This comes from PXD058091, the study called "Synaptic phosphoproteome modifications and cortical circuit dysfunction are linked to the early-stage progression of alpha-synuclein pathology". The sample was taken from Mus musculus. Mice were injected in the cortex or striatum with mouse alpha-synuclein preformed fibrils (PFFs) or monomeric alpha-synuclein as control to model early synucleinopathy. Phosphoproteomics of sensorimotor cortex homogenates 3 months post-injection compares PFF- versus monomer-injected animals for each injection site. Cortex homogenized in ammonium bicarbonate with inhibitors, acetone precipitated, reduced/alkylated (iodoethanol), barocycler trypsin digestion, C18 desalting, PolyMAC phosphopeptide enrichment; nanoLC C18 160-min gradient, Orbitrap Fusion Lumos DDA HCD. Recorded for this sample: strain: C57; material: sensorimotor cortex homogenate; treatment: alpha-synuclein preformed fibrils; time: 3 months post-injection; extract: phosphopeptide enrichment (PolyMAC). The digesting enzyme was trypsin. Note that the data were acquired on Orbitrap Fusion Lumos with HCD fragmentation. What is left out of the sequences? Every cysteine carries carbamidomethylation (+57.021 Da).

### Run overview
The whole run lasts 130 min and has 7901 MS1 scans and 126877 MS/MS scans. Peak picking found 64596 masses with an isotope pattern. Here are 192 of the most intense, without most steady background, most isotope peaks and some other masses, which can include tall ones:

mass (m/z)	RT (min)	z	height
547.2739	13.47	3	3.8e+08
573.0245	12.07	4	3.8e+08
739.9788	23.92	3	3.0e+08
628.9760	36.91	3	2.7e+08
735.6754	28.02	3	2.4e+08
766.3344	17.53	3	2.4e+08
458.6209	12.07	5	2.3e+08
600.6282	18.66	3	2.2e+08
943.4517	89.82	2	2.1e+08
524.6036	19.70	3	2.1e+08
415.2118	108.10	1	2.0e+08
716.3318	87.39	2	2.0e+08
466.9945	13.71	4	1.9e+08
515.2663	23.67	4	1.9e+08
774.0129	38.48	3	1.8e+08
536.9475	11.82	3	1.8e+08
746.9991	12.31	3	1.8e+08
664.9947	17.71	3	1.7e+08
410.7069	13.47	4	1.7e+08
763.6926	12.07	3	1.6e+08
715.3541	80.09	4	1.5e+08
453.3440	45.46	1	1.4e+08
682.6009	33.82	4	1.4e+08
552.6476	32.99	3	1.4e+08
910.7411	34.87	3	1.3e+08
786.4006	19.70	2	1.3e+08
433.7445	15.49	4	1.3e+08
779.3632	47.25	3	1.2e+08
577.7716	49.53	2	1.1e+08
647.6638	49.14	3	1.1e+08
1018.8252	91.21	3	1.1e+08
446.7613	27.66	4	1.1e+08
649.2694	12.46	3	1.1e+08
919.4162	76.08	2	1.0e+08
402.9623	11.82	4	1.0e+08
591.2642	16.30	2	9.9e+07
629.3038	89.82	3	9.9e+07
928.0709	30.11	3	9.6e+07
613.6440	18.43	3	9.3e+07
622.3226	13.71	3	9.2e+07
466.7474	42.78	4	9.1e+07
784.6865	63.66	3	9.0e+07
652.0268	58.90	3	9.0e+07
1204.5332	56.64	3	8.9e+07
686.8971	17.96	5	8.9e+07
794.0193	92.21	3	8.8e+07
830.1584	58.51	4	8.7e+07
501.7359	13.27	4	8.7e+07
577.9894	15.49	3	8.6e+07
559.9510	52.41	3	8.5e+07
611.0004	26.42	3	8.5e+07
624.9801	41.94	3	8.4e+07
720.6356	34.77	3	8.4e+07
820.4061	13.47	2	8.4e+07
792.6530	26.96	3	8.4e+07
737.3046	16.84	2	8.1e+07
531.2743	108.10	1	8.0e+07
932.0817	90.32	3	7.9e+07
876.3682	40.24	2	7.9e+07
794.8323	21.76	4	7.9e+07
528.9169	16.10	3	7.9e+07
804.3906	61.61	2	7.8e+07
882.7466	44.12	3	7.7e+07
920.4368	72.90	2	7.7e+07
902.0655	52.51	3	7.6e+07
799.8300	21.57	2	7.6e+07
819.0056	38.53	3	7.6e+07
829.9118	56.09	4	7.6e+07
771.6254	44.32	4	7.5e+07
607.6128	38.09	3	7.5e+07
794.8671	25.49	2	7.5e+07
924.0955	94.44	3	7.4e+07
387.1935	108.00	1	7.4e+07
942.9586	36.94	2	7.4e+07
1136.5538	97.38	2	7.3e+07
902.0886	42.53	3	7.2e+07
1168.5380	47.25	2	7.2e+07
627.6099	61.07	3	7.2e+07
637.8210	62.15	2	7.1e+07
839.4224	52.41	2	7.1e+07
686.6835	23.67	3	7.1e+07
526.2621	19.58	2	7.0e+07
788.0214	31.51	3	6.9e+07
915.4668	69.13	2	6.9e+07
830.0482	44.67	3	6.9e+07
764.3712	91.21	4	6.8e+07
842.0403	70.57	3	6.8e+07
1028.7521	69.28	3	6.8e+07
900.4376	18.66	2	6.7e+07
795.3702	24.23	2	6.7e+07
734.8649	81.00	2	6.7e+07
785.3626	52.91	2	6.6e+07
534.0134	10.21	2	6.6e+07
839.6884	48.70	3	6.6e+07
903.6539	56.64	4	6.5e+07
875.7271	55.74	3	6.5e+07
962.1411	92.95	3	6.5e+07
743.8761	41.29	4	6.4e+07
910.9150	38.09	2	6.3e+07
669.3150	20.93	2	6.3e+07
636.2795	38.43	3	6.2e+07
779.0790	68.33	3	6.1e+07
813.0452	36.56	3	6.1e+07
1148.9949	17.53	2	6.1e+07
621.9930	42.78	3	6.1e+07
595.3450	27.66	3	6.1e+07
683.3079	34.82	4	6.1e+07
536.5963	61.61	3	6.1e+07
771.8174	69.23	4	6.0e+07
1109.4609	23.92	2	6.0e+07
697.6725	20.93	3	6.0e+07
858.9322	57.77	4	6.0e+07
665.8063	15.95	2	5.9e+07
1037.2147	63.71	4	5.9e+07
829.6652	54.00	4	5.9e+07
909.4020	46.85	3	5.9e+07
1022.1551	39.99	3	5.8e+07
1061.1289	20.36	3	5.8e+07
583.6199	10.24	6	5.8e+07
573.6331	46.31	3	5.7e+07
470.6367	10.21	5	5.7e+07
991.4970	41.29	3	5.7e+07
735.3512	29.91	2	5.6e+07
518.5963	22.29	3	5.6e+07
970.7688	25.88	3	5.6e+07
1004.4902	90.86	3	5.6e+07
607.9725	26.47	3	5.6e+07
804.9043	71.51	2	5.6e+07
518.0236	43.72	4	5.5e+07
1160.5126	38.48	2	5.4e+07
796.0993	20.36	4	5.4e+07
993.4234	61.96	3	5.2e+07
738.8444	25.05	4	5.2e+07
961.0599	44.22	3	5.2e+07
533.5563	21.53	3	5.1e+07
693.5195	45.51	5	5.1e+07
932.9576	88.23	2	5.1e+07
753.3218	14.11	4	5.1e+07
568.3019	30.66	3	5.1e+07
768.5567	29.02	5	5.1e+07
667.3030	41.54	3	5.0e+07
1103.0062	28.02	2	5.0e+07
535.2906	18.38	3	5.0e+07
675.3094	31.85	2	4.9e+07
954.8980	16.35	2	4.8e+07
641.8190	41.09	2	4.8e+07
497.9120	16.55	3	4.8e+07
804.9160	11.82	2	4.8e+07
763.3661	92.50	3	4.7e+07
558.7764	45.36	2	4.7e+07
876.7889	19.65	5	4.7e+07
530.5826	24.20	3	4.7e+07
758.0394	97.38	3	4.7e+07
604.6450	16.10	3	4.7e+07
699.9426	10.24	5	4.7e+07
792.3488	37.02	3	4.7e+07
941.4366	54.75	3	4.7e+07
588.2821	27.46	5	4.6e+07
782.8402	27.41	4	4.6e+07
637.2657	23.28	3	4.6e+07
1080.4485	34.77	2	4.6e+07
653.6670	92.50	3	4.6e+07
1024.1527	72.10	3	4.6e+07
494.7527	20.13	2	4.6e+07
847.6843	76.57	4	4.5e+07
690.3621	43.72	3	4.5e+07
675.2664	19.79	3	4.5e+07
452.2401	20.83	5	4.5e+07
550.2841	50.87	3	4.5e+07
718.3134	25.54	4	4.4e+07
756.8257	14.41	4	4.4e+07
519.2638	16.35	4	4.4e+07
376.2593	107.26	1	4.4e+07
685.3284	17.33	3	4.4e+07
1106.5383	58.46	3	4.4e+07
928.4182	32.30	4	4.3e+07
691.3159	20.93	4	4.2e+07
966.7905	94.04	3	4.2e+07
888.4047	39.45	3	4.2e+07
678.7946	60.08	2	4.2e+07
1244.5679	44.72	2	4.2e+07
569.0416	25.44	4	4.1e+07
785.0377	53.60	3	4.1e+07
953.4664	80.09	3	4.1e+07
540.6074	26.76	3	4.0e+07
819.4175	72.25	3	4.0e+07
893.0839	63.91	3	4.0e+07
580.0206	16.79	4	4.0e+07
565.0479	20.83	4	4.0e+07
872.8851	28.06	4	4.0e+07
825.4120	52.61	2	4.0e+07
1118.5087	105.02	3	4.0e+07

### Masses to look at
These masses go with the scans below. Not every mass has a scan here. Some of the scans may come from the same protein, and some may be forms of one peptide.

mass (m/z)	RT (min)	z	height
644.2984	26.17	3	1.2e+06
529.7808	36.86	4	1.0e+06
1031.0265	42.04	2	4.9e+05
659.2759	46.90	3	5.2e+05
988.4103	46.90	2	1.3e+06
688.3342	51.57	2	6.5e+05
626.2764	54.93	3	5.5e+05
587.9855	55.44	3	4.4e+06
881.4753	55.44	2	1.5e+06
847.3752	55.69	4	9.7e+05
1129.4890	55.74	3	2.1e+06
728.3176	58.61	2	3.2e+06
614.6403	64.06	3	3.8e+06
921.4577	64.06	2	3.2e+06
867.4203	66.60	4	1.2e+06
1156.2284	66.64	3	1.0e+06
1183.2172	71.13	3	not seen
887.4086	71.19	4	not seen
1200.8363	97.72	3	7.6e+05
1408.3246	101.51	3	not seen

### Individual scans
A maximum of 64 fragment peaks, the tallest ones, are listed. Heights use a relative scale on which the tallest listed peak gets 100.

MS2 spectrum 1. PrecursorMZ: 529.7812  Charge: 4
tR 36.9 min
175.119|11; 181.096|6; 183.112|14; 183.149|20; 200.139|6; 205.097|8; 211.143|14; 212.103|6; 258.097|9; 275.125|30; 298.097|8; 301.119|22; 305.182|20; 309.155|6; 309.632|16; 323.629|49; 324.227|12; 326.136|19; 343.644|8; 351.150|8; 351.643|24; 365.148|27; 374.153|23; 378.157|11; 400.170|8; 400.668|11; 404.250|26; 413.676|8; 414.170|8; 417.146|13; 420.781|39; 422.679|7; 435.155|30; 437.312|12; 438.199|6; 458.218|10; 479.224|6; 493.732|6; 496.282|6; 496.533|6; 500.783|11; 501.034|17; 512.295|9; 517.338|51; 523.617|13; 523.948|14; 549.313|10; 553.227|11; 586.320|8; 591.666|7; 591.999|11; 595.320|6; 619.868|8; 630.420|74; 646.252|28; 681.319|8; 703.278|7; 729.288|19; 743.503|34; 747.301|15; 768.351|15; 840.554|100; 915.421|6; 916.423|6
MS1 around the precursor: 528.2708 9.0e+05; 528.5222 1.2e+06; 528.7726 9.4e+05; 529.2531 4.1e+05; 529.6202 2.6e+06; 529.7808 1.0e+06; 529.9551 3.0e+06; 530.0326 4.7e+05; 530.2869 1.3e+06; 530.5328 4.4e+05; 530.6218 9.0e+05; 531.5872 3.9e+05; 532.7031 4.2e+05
Sequences that fit:
1) QVQQNS(+79.97)LHRDSLLTLKR: 0.80
2) QVQQNSLHRDS(+79.97)LLTLKR: 0.10
Too few site-determining ions to place the modification firmly.
Source protein: Intersectin-1 (Itsn1, Q9Z0R4)
Matched peaks (best match):
630.420: y5
517.338: y4
743.503: y6
175.119: y1
200.139: a2

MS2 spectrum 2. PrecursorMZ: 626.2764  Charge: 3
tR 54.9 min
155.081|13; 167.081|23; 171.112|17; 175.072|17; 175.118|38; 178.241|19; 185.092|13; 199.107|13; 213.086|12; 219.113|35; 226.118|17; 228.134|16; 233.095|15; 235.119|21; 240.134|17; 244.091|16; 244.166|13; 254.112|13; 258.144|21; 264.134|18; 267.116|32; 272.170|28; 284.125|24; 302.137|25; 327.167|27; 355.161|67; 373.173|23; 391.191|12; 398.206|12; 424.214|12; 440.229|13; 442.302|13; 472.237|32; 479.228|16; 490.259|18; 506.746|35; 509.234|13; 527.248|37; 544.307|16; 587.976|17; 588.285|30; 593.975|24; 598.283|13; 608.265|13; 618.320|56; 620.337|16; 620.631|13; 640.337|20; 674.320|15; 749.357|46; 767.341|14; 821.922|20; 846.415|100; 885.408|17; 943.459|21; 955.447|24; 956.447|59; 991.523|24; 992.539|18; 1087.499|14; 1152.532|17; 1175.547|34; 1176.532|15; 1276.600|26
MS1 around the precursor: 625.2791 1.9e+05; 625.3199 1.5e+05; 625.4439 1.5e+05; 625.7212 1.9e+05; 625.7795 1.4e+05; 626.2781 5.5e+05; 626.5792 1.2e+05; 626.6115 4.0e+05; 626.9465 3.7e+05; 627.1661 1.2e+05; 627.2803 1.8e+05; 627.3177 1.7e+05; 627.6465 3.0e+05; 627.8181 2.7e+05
Sequences that fit:
1) SSSGLATYS(+79.97)PPMGAVSER: 0.99
Source protein: Neurofibromin (Nf1, Q04690)
Matched peaks:
846.415: y8
618.320: y6
749.357: y7
175.118: y1
506.746: y10-98^2
1175.547: y11-98
472.237: y9^2
588.285: y11-98^2
1276.600: y12-98
943.459: y9
258.144: int(SGL)
490.259: y4
175.072: b2
240.134: int(SGL-18)
244.091: b3-18
228.134: int(GAV)
674.320: y13-98^2
391.191: y3

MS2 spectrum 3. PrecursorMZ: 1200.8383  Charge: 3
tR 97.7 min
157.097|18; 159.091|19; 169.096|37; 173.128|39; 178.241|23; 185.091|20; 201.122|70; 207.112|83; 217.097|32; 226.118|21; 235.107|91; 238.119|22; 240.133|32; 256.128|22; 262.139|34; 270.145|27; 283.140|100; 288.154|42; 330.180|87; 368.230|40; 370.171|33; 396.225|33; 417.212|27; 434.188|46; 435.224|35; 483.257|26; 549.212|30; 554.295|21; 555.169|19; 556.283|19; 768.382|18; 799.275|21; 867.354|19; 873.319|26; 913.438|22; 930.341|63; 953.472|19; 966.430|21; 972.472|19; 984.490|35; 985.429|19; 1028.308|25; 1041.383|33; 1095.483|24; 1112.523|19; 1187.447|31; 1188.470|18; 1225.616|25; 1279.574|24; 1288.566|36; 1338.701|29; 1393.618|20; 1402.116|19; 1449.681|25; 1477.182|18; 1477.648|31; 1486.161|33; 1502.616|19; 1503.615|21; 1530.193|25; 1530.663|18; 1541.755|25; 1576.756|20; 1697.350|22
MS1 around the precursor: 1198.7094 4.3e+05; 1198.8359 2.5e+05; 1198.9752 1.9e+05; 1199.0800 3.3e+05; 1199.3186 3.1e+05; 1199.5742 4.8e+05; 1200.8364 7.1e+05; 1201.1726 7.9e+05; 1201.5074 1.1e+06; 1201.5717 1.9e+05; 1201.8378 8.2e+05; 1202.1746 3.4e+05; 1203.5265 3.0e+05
Sequences that fit:
1) FSISPANIASFSLTHLTDSDIEQGGS(+79.97)S(+79.97)EDGDKD: 0.55
Source protein: Serine/threonine-protein kinase LMTK2 (Lmtk2, Q3TYD6), if the peptide is right
Matched peaks:
283.140: int(PAN)
235.107: b2
330.180: b3-18
207.112: a2
434.188: y4
288.154: int(SIS)
435.224: b4
262.139: y2
396.225: int(PANI)
370.171: int(SPAN)
217.097: b2-18
1477.648: b28-98^2
549.212: y5
417.212: b4-18
270.145: int(SIS-18)
238.119: int(SPA-18)
256.128: int(SPA)
554.295: int(PANIAS)

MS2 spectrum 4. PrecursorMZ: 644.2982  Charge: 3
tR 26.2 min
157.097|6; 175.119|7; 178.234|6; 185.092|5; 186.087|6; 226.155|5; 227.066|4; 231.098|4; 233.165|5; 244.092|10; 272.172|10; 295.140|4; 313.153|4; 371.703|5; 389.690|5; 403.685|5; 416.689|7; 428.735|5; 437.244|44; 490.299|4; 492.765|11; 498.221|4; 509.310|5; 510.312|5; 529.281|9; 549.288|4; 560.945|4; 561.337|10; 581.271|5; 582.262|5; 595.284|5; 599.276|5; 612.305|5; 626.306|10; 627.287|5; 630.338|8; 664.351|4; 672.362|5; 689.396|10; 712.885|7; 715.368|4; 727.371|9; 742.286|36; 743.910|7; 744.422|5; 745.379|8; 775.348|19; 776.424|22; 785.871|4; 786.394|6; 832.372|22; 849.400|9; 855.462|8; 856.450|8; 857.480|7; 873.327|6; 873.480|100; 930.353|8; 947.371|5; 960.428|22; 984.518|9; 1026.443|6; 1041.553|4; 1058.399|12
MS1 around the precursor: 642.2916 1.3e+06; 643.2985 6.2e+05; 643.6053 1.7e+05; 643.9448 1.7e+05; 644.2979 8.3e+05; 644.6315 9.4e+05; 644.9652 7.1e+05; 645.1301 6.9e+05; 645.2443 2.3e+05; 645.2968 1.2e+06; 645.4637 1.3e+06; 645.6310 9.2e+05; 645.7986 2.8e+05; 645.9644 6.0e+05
Sequences that fit:
1) KS(+79.97)MSLDMGQPSQANTKK: 0.60
2) KSMS(+79.97)LDMGQPSQANTKK: 0.35
Too few site-determining ions to place the modification firmly.
Source protein: Neurofibromin (Nf1, Q04690)
Matched peaks (best match):
873.480: y8
437.244: y8^2
742.286: b6
960.428: b9-98
832.372: b8-98
776.424: y7
775.348: b7-98
1058.399: b9
492.765: y9-17^2
561.337: y5
689.396: y6
529.281: b5-98
984.518: y9-17
856.450: y8-17
930.353: b8
855.462: y8-18
416.689: b8-98^2
873.327: b7
157.097: int(PS-28)
186.087: int(GQ)
185.092: int(PS)
599.276: int(PSQANT)
428.735: y8-17^2
313.153: int(QPS)
295.140: int(QPS-18)
490.299: y4

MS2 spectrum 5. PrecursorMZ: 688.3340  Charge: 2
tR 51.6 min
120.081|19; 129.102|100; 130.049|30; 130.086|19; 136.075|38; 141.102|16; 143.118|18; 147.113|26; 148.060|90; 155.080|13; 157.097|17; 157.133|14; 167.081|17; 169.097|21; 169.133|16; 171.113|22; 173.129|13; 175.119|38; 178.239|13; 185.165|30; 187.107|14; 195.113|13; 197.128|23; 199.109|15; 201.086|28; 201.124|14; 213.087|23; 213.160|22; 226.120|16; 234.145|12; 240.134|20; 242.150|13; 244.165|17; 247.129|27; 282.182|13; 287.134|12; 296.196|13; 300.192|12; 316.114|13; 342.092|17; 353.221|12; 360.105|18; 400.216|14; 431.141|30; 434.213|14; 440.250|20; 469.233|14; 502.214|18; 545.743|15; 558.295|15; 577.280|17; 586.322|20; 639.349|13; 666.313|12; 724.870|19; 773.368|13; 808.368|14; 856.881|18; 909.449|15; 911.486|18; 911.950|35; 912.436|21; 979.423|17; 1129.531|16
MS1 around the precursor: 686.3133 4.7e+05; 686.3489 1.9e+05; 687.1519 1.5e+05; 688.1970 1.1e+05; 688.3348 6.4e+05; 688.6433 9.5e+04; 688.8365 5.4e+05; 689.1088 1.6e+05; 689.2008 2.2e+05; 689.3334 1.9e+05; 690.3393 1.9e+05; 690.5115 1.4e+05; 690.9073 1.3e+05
Sequences that fit:
1) IVSAQSLAEDDVE: 0.90
Source protein: Mitochondrial import receptor subunit TOM20 homolog (Tomm20, Q9DCC8)
Matched peaks:
148.060: y1
431.141: int(AEDD)
130.049: y1-18
185.165: a2
247.129: y2
213.160: b2
586.322: b6
360.105: int(EDD)
342.092: int(EDD-18)
1129.531: b11
400.216: int(AQSL)
316.114: int(AED)
282.182: b3-18
353.221: b4-18
300.192: b3
287.134: int(SAQ)

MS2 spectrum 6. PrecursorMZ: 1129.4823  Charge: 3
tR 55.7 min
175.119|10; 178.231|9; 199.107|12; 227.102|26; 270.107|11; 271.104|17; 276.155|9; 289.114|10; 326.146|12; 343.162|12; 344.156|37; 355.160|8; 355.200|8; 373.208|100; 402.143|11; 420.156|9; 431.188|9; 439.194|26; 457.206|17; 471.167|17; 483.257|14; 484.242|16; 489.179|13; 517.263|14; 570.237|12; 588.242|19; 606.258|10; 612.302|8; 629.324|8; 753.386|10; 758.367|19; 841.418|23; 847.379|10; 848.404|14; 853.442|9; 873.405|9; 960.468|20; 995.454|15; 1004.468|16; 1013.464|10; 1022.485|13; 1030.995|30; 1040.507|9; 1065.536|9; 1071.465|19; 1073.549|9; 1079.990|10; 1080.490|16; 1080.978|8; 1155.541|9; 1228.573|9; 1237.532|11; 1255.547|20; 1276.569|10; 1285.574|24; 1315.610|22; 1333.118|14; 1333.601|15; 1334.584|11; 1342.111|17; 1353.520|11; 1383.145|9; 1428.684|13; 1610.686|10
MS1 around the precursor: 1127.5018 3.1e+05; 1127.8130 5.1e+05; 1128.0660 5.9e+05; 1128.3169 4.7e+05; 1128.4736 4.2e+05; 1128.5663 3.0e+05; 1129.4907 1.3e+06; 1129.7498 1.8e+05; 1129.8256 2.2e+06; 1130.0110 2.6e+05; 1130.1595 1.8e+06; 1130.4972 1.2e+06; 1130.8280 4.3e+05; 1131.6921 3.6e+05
Sequences that fit:
1) SGSGMSVISSSSVDQRLPEEPSS(+79.97)EDEQQPEK: 0.70
2) SGSGMSVISSSSVDQRLPEEPS(+79.97)SEDEQQPEK: 0.20
Too few site-determining ions to place the modification firmly.
Source protein: Intersectin-1 (Itsn1, Q9Z0R4)
Matched peaks (best match):
373.208: y3
227.102: int(PE)
1285.574: y23-98^2
1255.547: y11-98
588.242: b7-18
758.367: y6
1071.465: y9-98
1342.111: y24-98^2
271.104: b4-18
1004.468: y17-98^2
484.242: y4-17
483.257: y4-18
489.179: b6-18
343.162: int(VDQ)
199.107: int(PE-28)
402.143: b5-18
1353.520: y11
1610.686: y14-98
606.258: b7
289.114: b4
276.155: y2
420.156: b5
355.200: y3-18
629.324: y5
355.160: int(QPE)
612.302: y5-17

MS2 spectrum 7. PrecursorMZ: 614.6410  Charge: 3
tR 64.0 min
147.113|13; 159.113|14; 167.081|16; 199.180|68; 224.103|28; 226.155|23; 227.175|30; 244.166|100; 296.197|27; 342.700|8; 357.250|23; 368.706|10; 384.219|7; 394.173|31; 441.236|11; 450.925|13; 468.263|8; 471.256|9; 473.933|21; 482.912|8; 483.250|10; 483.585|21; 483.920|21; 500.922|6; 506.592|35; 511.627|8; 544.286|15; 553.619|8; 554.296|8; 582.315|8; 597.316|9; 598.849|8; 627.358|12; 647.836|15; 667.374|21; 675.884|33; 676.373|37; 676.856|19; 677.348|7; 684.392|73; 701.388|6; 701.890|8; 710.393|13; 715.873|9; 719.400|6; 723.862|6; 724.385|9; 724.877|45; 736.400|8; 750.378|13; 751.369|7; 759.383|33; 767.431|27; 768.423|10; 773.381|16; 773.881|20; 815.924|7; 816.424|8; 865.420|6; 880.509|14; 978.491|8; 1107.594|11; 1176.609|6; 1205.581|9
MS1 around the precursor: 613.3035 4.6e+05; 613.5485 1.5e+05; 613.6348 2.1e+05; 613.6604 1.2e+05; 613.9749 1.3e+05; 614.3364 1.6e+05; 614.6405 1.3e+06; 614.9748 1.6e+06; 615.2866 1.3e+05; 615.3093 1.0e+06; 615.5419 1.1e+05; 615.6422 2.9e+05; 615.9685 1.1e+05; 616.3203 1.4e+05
Sequences that fit:
1) LLS(+79.97)PGTSKIT(+79.97)PTELPK: 0.99
Source protein: Intersectin-1 (Itsn1, Q9Z0R4)
Matched peaks:
244.166: y2
684.392: y6
199.180: a2
724.877: y13^2
675.884: y13-98^2
759.383: y14-98^2
394.173: b3
227.175: b2
767.431: y7-98
296.197: b3-98
357.250: y3
226.155: y2-18
483.920: y13^3+i
483.585: y13^3
647.836: y11^2
880.509: y8-98
147.113: y1
627.358: y12-98^2
441.236: int(PTEL)
471.256: int(PGTSK)
597.316: y10^2
715.873: y13-18^2
816.424: y15-98^2+i
978.491: y8
598.849: y11-98^2
342.700: y6^2
384.219: y7-98^2
815.924: y15-98^2

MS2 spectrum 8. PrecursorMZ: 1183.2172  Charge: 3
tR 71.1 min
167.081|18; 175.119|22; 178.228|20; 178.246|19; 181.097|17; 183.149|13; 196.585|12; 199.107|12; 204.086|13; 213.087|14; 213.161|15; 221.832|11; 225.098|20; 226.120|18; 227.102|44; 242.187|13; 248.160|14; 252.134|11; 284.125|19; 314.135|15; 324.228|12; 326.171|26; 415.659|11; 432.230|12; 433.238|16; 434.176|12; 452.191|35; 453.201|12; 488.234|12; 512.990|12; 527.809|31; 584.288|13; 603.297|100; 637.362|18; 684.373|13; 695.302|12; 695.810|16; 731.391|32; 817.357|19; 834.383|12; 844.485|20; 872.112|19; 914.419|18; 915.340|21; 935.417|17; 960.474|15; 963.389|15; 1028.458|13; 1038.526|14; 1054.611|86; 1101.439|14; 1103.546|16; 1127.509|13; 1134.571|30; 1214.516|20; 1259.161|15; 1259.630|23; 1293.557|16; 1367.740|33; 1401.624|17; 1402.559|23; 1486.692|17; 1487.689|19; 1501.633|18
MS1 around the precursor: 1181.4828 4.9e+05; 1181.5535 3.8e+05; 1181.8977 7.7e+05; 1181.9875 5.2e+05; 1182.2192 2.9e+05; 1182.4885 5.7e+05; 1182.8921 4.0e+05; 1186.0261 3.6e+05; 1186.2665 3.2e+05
Sequences that fit:
1) HSGTSPQAS(+79.97)PALLTEEGS(+79.97)PTAPTDPILKPEETK with an M+1 precursor: 0.35
2) HSGTS(+79.97)PQASPALLTEEGS(+79.97)PTAPTDPILKPEETK with an M+1 precursor: 0.25
3) HSGTSPQAS(+79.97)PALLT(+79.97)EEGSPTAPTDPILKPEETK with an M+1 precursor: 0.10
4) HSGTSPQAS(+79.97)PALLTEEGSPT(+79.97)APTDPILKPEETK with an M+1 precursor: 0.05
Too few site-determining ions to place the modification firmly.
Source protein: Serine/threonine-protein kinase LMTK2 (Lmtk2, Q3TYD6), if the peptide is right
Matched peaks (best match):
603.297: y5
1054.611: y9
452.191: b5-18
1367.740: y12
731.391: y6
527.809: y9^2
326.171: int(DPI)
915.340: b9-18
225.098: b2
1214.516: b12
314.135: int(PTD)
1101.439: b11
248.160: y2
684.373: y12^2
324.228: int(PIL)
695.302: b7
488.234: y4-18

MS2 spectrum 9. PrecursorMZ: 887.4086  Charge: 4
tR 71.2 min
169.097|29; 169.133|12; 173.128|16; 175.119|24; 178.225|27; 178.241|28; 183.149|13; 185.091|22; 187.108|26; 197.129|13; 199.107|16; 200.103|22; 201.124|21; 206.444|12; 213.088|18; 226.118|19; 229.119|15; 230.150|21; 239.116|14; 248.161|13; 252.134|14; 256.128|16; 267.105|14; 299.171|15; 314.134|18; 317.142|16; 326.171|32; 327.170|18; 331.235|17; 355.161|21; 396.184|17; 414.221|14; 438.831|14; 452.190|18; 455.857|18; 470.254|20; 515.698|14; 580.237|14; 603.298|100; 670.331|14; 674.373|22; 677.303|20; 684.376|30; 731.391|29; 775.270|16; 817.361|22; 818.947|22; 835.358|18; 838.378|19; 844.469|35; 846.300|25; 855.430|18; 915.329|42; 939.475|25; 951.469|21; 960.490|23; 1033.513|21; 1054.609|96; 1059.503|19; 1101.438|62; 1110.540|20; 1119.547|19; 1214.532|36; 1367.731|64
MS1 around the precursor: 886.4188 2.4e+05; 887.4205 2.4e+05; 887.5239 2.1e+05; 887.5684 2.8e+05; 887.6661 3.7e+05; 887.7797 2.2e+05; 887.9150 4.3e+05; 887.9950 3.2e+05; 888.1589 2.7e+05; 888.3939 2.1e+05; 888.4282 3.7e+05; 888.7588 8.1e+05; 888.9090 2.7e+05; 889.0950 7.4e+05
Sequences that fit:
1) HSGTS(+79.97)PQASPALLTEEGS(+79.97)PTAPTDPILKPEETK: 0.45
2) HS(+79.97)GTSPQASPALLTEEGS(+79.97)PTAPTDPILKPEETK: 0.15
3) HSGTS(+79.97)PQASPALLT(+79.97)EEGSPTAPTDPILKPEETK: 0.10
4) HSGT(+79.97)SPQASPALLTEEGS(+79.97)PTAPTDPILKPEETK: 0.10
Too few site-determining ions to place the modification firmly.
Source protein: Serine/threonine-protein kinase LMTK2 (Lmtk2, Q3TYD6), if the peptide is right
Matched peaks (best match):
603.298: y5
1054.609: y9
1367.731: y12
1101.438: b11
915.329: b9-18
1214.532: b12
844.469: y7
326.171: int(DPI)
684.376: y12^2
169.097: int(PA)
731.391: y6
846.300: b8
818.947: y15^2
185.091: int(SP)
200.103: int(QA)
230.150: y2-18
677.303: b7-98
1110.540: y20^2
226.118: int(PQ)
213.088: int(DP)
314.134: int(PTD)
835.358: b9-98
452.190: b5-98
775.270: b7
199.107: int(PT)
256.128: int(ASP)
414.221: y7-17^2
515.698: b10^2
248.161: y2

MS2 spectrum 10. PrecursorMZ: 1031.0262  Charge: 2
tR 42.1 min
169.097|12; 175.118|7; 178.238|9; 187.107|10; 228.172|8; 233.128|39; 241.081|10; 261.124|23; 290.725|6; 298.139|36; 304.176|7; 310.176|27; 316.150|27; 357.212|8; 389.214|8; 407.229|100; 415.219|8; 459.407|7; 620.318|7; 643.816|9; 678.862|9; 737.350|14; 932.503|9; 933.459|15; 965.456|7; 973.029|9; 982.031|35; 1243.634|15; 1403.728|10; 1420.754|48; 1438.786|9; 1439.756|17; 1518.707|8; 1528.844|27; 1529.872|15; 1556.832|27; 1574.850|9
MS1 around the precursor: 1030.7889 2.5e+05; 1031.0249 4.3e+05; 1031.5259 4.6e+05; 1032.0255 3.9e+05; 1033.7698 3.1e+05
Sequences that fit:
1) VSEVKPTYRNS(+79.97)ITVPYK: 0.60
2) VSEVKPT(+79.97)YRNSITVPYK: 0.30
3) VSEVKPTYRNSIT(+79.97)VPYK: 0.10
Too few site-determining ions to place the modification firmly.
Source protein: Transcriptional activator protein Pur-alpha (Pura, P42669)
Matched peaks (best match):
407.229: y3
1420.754: y12-98
233.128: int(PY-28)
298.139: b3-18
982.031: precursor-98^2
1556.832: b14-98
310.176: y2
316.150: b3
261.124: int(PY)
1243.634: b11-98
169.097: b2-18
187.107: b2
678.862: b12-98^2
932.503: y16-98^2
415.219: b4
228.172: int(VK)
357.212: int(EVK)

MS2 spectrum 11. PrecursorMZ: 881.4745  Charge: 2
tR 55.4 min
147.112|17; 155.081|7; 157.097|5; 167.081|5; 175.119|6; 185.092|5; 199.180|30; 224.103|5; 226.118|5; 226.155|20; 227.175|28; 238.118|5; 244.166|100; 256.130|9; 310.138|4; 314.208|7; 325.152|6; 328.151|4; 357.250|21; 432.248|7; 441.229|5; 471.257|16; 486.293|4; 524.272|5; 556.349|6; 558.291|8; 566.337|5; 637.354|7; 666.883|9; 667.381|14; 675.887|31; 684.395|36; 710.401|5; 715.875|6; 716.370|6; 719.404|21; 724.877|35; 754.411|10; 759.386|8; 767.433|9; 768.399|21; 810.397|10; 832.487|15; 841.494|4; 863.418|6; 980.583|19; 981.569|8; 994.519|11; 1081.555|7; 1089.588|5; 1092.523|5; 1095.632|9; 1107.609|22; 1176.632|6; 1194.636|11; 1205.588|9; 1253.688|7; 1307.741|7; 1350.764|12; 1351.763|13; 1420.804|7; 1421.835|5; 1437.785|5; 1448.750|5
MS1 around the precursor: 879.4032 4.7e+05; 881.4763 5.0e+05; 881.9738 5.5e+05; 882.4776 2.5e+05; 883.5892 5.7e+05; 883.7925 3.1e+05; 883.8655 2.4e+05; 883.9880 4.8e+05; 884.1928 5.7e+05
Against scan 7, the neutral mass is about 79.97 Da lighter. Shared peaks include scan 7's b2, y1, y2, y3, y6 and y13^2. Shifted by that mass: that scan's b3 to 314.208.
Sequences that fit:
1) LLSPGTSKIT(+79.97)PTELPK: 0.90
2) LLSPGTS(+79.97)KITPTELPK: 0.10
Too few site-determining ions to place the modification firmly.
Source protein: Intersectin-1 (Itsn1, Q9Z0R4)
Matched peaks (best match):
244.166: y2
684.395: y6
724.877: y13^2
675.887: y13-98^2
199.180: a2
227.175: b2
719.404: y14-98^2
768.399: y14^2
357.250: y3
226.155: y2-18
980.583: b10-98
147.112: y1
471.257: int(PGTSK)
832.487: precursor-98^2
1351.763: y13-98+i
1350.764: y13-98
1095.632: y10-98
767.433: b8-17
256.130: int(PGT)
759.386: y14-18^2
314.208: b3
1420.804: b14-98
1307.741: b13-98
155.081: int(PG)
716.370: y13-17^2
715.875: y13-18^2
238.118: int(PGT-18)
1437.785: y14-98
167.081: int(SP-18)
185.092: int(SP)
157.097: int(SP-28)
1448.750: y13
310.138: int(PTE-18)
486.293: y4
328.151: int(PTE)

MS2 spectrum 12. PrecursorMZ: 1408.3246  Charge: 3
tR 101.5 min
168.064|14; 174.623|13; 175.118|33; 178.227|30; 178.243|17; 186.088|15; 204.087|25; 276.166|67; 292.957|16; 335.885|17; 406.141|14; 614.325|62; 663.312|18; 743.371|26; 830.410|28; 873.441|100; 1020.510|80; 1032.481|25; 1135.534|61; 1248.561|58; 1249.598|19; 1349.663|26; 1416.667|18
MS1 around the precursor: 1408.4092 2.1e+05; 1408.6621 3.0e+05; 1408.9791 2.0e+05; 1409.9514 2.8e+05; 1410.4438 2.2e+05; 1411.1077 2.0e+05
Sequences that fit:
1) NAGFTSALLES(+79.97)PQRGSESSELEFLENTLDFPLSQGDTR: 0.30
2) NAGFTSALLESPQRGSES(+79.97)SELEFLENTLDFPLSQGDTR: 0.05
3) NAGFTSALLESPQRGSESS(+79.97)ELEFLENTLDFPLSQGDTR: 0.05
4) NAGFTSALLESPQRGS(+79.97)ESSELEFLENTLDFPLSQGDTR: 0.05
Too few site-determining ions to place the modification firmly.
Source protein: Serine/threonine-protein kinase LMTK2 (Lmtk2, Q3TYD6), if the peptide is right
Matched peaks (best match):
873.441: y8
1020.510: y9
276.166: y2
1135.534: y10
175.118: y1
1349.663: y12
663.312: y6
186.088: b2

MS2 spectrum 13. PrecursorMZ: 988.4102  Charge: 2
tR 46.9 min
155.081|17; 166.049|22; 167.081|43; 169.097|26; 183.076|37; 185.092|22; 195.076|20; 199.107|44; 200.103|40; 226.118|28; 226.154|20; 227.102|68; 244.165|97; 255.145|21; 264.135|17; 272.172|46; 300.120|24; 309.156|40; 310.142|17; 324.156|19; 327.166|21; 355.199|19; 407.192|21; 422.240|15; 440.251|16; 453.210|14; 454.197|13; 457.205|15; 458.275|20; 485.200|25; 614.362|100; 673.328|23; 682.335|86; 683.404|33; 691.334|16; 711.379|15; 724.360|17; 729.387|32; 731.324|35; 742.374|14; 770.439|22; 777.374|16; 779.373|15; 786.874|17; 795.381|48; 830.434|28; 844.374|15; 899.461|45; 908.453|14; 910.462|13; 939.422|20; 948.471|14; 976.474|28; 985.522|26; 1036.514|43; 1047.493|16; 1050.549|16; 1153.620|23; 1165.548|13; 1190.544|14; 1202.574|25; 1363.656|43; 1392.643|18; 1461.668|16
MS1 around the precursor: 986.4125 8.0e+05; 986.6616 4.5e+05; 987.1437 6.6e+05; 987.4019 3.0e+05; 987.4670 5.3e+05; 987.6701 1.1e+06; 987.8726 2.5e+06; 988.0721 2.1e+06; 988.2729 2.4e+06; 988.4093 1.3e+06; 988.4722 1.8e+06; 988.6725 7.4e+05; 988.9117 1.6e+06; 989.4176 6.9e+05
Sequences that fit:
1) (+42.01)-MDPEPTEHS(+79.97)TDGVSVPR: 0.95
Source protein: Isoform 2 of Amino acid transporter heavy chain SLC3A2 (Slc3a2, P10852-2)
Matched peaks:
614.362: y6
682.335: y13-98^2
795.381: y15-98^2
272.172: y2
899.461: y9-98
1036.514: y10-98
1363.656: y13-98
731.324: y13^2
729.387: y7
830.434: y8
255.145: y2-17
939.422: precursor-98^2
458.275: y4
324.156: int(PEP)
844.374: y15^2
711.379: y7-18
1165.548: y11-98

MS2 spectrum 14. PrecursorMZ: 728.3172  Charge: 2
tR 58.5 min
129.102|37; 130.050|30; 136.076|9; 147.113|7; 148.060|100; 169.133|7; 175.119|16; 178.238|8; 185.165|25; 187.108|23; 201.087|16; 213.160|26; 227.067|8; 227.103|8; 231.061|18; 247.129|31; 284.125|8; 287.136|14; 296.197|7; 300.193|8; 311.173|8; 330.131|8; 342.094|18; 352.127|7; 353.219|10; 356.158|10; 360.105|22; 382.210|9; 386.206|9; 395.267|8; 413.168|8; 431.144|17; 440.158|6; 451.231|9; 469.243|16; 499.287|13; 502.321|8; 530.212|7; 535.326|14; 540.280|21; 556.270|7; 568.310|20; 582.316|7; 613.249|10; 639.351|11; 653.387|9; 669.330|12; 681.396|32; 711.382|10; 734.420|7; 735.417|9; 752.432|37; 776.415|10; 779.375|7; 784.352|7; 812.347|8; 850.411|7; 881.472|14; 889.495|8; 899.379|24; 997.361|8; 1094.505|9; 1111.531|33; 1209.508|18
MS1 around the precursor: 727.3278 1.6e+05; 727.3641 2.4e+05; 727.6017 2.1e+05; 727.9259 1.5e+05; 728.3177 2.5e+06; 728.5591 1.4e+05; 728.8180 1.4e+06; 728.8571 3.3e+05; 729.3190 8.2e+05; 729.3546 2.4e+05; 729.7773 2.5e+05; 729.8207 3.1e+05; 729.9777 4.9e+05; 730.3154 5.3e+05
Compared with scan 5, this peptide measures about 79.97 Da heavier. Shared peaks include scan 5's b2, b3, y1 and y2. Moved by the same mass: that scan's b11 to 1209.508.
Sequences that fit:
1) IVSAQS(+79.97)LAEDDVE: 0.98
Source protein: Mitochondrial import receptor subunit TOM20 homolog (Tomm20, Q9DCC8)
Matched peaks:
148.060: y1
752.432: b8-98
1111.531: b11-98
681.396: b7-98
247.129: y2
130.050: y1-18
213.160: b2
185.165: a2
187.108: int(VS)
360.105: int(EDD)
568.310: b6-98
342.094: int(EDD-18)
1209.508: b11
231.061: int(DD)
431.144: int(AEDD)
201.087: int(AE)
287.136: int(SAQ)
881.472: b9-98
499.287: b5
353.219: b4-18
386.206: int(VSAQ)
300.193: b3
330.131: int(DDV)
779.375: b7
850.411: b8
352.127: int(S(+79.97)LA)

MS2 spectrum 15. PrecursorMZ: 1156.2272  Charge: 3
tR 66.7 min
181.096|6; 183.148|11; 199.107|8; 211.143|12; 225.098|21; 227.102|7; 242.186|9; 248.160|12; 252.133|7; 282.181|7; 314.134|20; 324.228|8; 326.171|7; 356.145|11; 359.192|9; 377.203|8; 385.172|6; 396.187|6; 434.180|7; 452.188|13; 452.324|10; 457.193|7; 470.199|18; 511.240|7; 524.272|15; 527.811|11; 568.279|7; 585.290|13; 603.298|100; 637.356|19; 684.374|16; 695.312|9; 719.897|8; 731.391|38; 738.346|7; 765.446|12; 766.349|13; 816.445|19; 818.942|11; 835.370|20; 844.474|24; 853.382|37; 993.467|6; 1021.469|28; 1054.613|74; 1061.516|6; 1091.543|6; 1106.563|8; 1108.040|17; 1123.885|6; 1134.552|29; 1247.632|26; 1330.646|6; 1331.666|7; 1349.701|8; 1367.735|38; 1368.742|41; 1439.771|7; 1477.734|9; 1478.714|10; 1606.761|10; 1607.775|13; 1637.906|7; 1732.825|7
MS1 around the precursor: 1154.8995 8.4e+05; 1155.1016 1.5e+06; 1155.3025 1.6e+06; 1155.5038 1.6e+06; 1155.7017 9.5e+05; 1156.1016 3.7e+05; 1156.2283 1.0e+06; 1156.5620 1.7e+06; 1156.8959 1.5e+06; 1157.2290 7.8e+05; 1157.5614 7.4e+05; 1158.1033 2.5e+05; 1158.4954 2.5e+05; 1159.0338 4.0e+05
Sequences that fit:
1) HSGTSPQASPALLTEEGS(+79.97)PTAPTDPILKPEETK: 0.98
Source protein: Serine/threonine-protein kinase LMTK2 (Lmtk2, Q3TYD6)
Matched peaks:
603.298: y5
1054.613: y9
1368.742: y12+i
1367.735: y12
731.391: y6
853.382: b9
1134.552: b12
1021.469: b11
1247.632: b13
844.474: y7
225.098: b2
314.134: int(PTD)
835.370: b9-18
637.356: int(PTDPIL)
470.199: b5
684.374: y12^2
524.272: int(PTDPI)
766.349: b8
585.290: y5-18
452.188: b5-18
1607.775: b16+i
248.160: y2
211.143: int(PI)
527.811: y9^2
183.148: int(PI-28)
356.145: int(PEE)
818.942: y15^2
1606.761: b16
452.324: int(PILK)
242.186: int(LK)
695.312: b7
359.192: y3-18
1477.734: b15
324.228: int(PIL)
377.203: y3
199.107: int(PT)
1106.563: a12
719.897: y13^2
1732.825: b18-98
1331.666: b14-17
511.240: b11^2
282.181: int(PAL)
457.193: int(PEET)
227.102: int(PE)
326.171: int(DPI)
181.096: int(PT-18)
1061.516: y20-98^2
385.172: int(APTD)
993.467: a11

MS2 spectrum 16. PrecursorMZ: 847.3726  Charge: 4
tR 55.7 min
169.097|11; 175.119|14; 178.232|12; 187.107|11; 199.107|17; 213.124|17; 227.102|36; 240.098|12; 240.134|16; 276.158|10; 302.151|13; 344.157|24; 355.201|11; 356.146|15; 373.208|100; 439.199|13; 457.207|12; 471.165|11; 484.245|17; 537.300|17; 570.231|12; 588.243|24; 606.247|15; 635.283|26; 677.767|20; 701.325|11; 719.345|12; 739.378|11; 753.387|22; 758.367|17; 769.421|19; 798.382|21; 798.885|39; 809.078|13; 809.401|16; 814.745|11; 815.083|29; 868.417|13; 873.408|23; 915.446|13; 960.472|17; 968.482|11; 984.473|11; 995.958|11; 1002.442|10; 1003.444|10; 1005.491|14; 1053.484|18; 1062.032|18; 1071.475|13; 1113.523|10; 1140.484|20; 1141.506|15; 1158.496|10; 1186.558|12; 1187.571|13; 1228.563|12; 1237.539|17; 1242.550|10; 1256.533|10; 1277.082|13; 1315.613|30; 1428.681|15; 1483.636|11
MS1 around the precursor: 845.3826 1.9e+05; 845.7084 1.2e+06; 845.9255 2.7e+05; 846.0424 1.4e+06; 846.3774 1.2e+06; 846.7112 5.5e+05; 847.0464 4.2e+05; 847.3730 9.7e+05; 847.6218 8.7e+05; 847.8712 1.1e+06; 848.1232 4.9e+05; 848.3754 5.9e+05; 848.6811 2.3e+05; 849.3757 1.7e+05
Sequences that fit:
1) SGSGMSVISSSSVDQRLPEEPSS(+79.97)EDEQQPEK: 0.20
2) SGSGMSVISSSS(+79.97)VDQRLPEEPSSEDEQQPEK: 0.15
3) SGSGMSVISSS(+79.97)SVDQRLPEEPSSEDEQQPEK: 0.15
4) SGSGMSVISSSSVDQRLPEEPS(+79.97)SEDEQQPEK: 0.15
Too few site-determining ions to place the modification firmly.
Source protein: Intersectin-1 (Itsn1, Q9Z0R4), if the peptide is right
Matched peaks (best match):
373.208: y3
588.243: b7-18
873.408: y7
758.367: y6
484.245: y4-17
356.146: int(PEE)
606.247: b7
1071.475: y9-98
719.345: b8
187.107: y3^2
701.325: b8-18
355.201: y3-18
1158.496: y10-98
276.158: y2
1003.444: y8+i
1002.442: y8

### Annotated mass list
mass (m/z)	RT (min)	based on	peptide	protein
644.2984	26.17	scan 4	KS(+79.97)MSLDMGQPSQANTKK (site uncertain)	Nf1
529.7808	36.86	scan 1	QVQQNS(+79.97)LHRDSLLTLKR (site uncertain)	Itsn1
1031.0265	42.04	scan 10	VSEVKPTYRNS(+79.97)ITVPYK (site uncertain)	Pura
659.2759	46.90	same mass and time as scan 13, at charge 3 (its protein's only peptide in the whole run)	(+42.01)-MDPEPTEHS(+79.97)TDGVSVPR	Slc3a2 (rests on one peptide)
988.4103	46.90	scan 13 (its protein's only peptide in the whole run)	(+42.01)-MDPEPTEHS(+79.97)TDGVSVPR	Slc3a2 (rests on one peptide)
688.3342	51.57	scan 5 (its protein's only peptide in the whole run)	IVSAQSLAEDDVE	Tomm20 (rests on one peptide)
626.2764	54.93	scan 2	SSSGLATYS(+79.97)PPMGAVSER	Nf1
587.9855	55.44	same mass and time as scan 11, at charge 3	LLSPGTSKIT(+79.97)PTELPK (site uncertain)	Itsn1
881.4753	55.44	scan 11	LLSPGTSKIT(+79.97)PTELPK (site uncertain)	Itsn1
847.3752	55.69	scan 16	SGSGMSVISSSSVDQRLPEEPSS(+79.97)EDEQQPEK (only a guess)	Itsn1, if the peptide is right
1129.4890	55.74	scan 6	SGSGMSVISSSSVDQRLPEEPSS(+79.97)EDEQQPEK (site uncertain)	Itsn1
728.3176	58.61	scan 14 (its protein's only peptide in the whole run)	IVSAQS(+79.97)LAEDDVE	Tomm20 (rests on one peptide)
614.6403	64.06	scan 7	LLS(+79.97)PGTSKIT(+79.97)PTELPK	Itsn1
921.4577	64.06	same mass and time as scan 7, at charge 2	LLS(+79.97)PGTSKIT(+79.97)PTELPK	Itsn1
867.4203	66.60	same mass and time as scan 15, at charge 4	HSGTSPQASPALLTEEGS(+79.97)PTAPTDPILKPEETK	Lmtk2
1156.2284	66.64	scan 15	HSGTSPQASPALLTEEGS(+79.97)PTAPTDPILKPEETK	Lmtk2
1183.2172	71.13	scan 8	HSGTSPQAS(+79.97)PALLTEEGS(+79.97)PTAPTDPILKPEETK with an M+1 precursor (only a guess)	Lmtk2, if the peptide is right
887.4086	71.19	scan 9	HSGTS(+79.97)PQASPALLTEEGS(+79.97)PTAPTDPILKPEETK (only a guess)	Lmtk2, if the peptide is right
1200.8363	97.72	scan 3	FSISPANIASFSLTHLTDSDIEQGGS(+79.97)S(+79.97)EDGDKD (uncertain)	Lmtk2, if the peptide is right
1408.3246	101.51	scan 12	NAGFTSALLES(+79.97)PQRGSESSELEFLENTLDFPLSQGDTR (only a guess)	Lmtk2, if the peptide is right

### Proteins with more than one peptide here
- Scans 1, 6, 7 and 11: 3 peptides of Intersectin-1 (Itsn1, Q9Z0R4). These scans cover residues 313-343, 553-569 and 1128-1143 of its 1714 residues. Scan 16 may belong here too.
- Scans 2 and 4: 2 peptides of Neurofibromin (Nf1, Q04690). These scans cover residues 858-875 and 2522-2538 of its 2841 residues.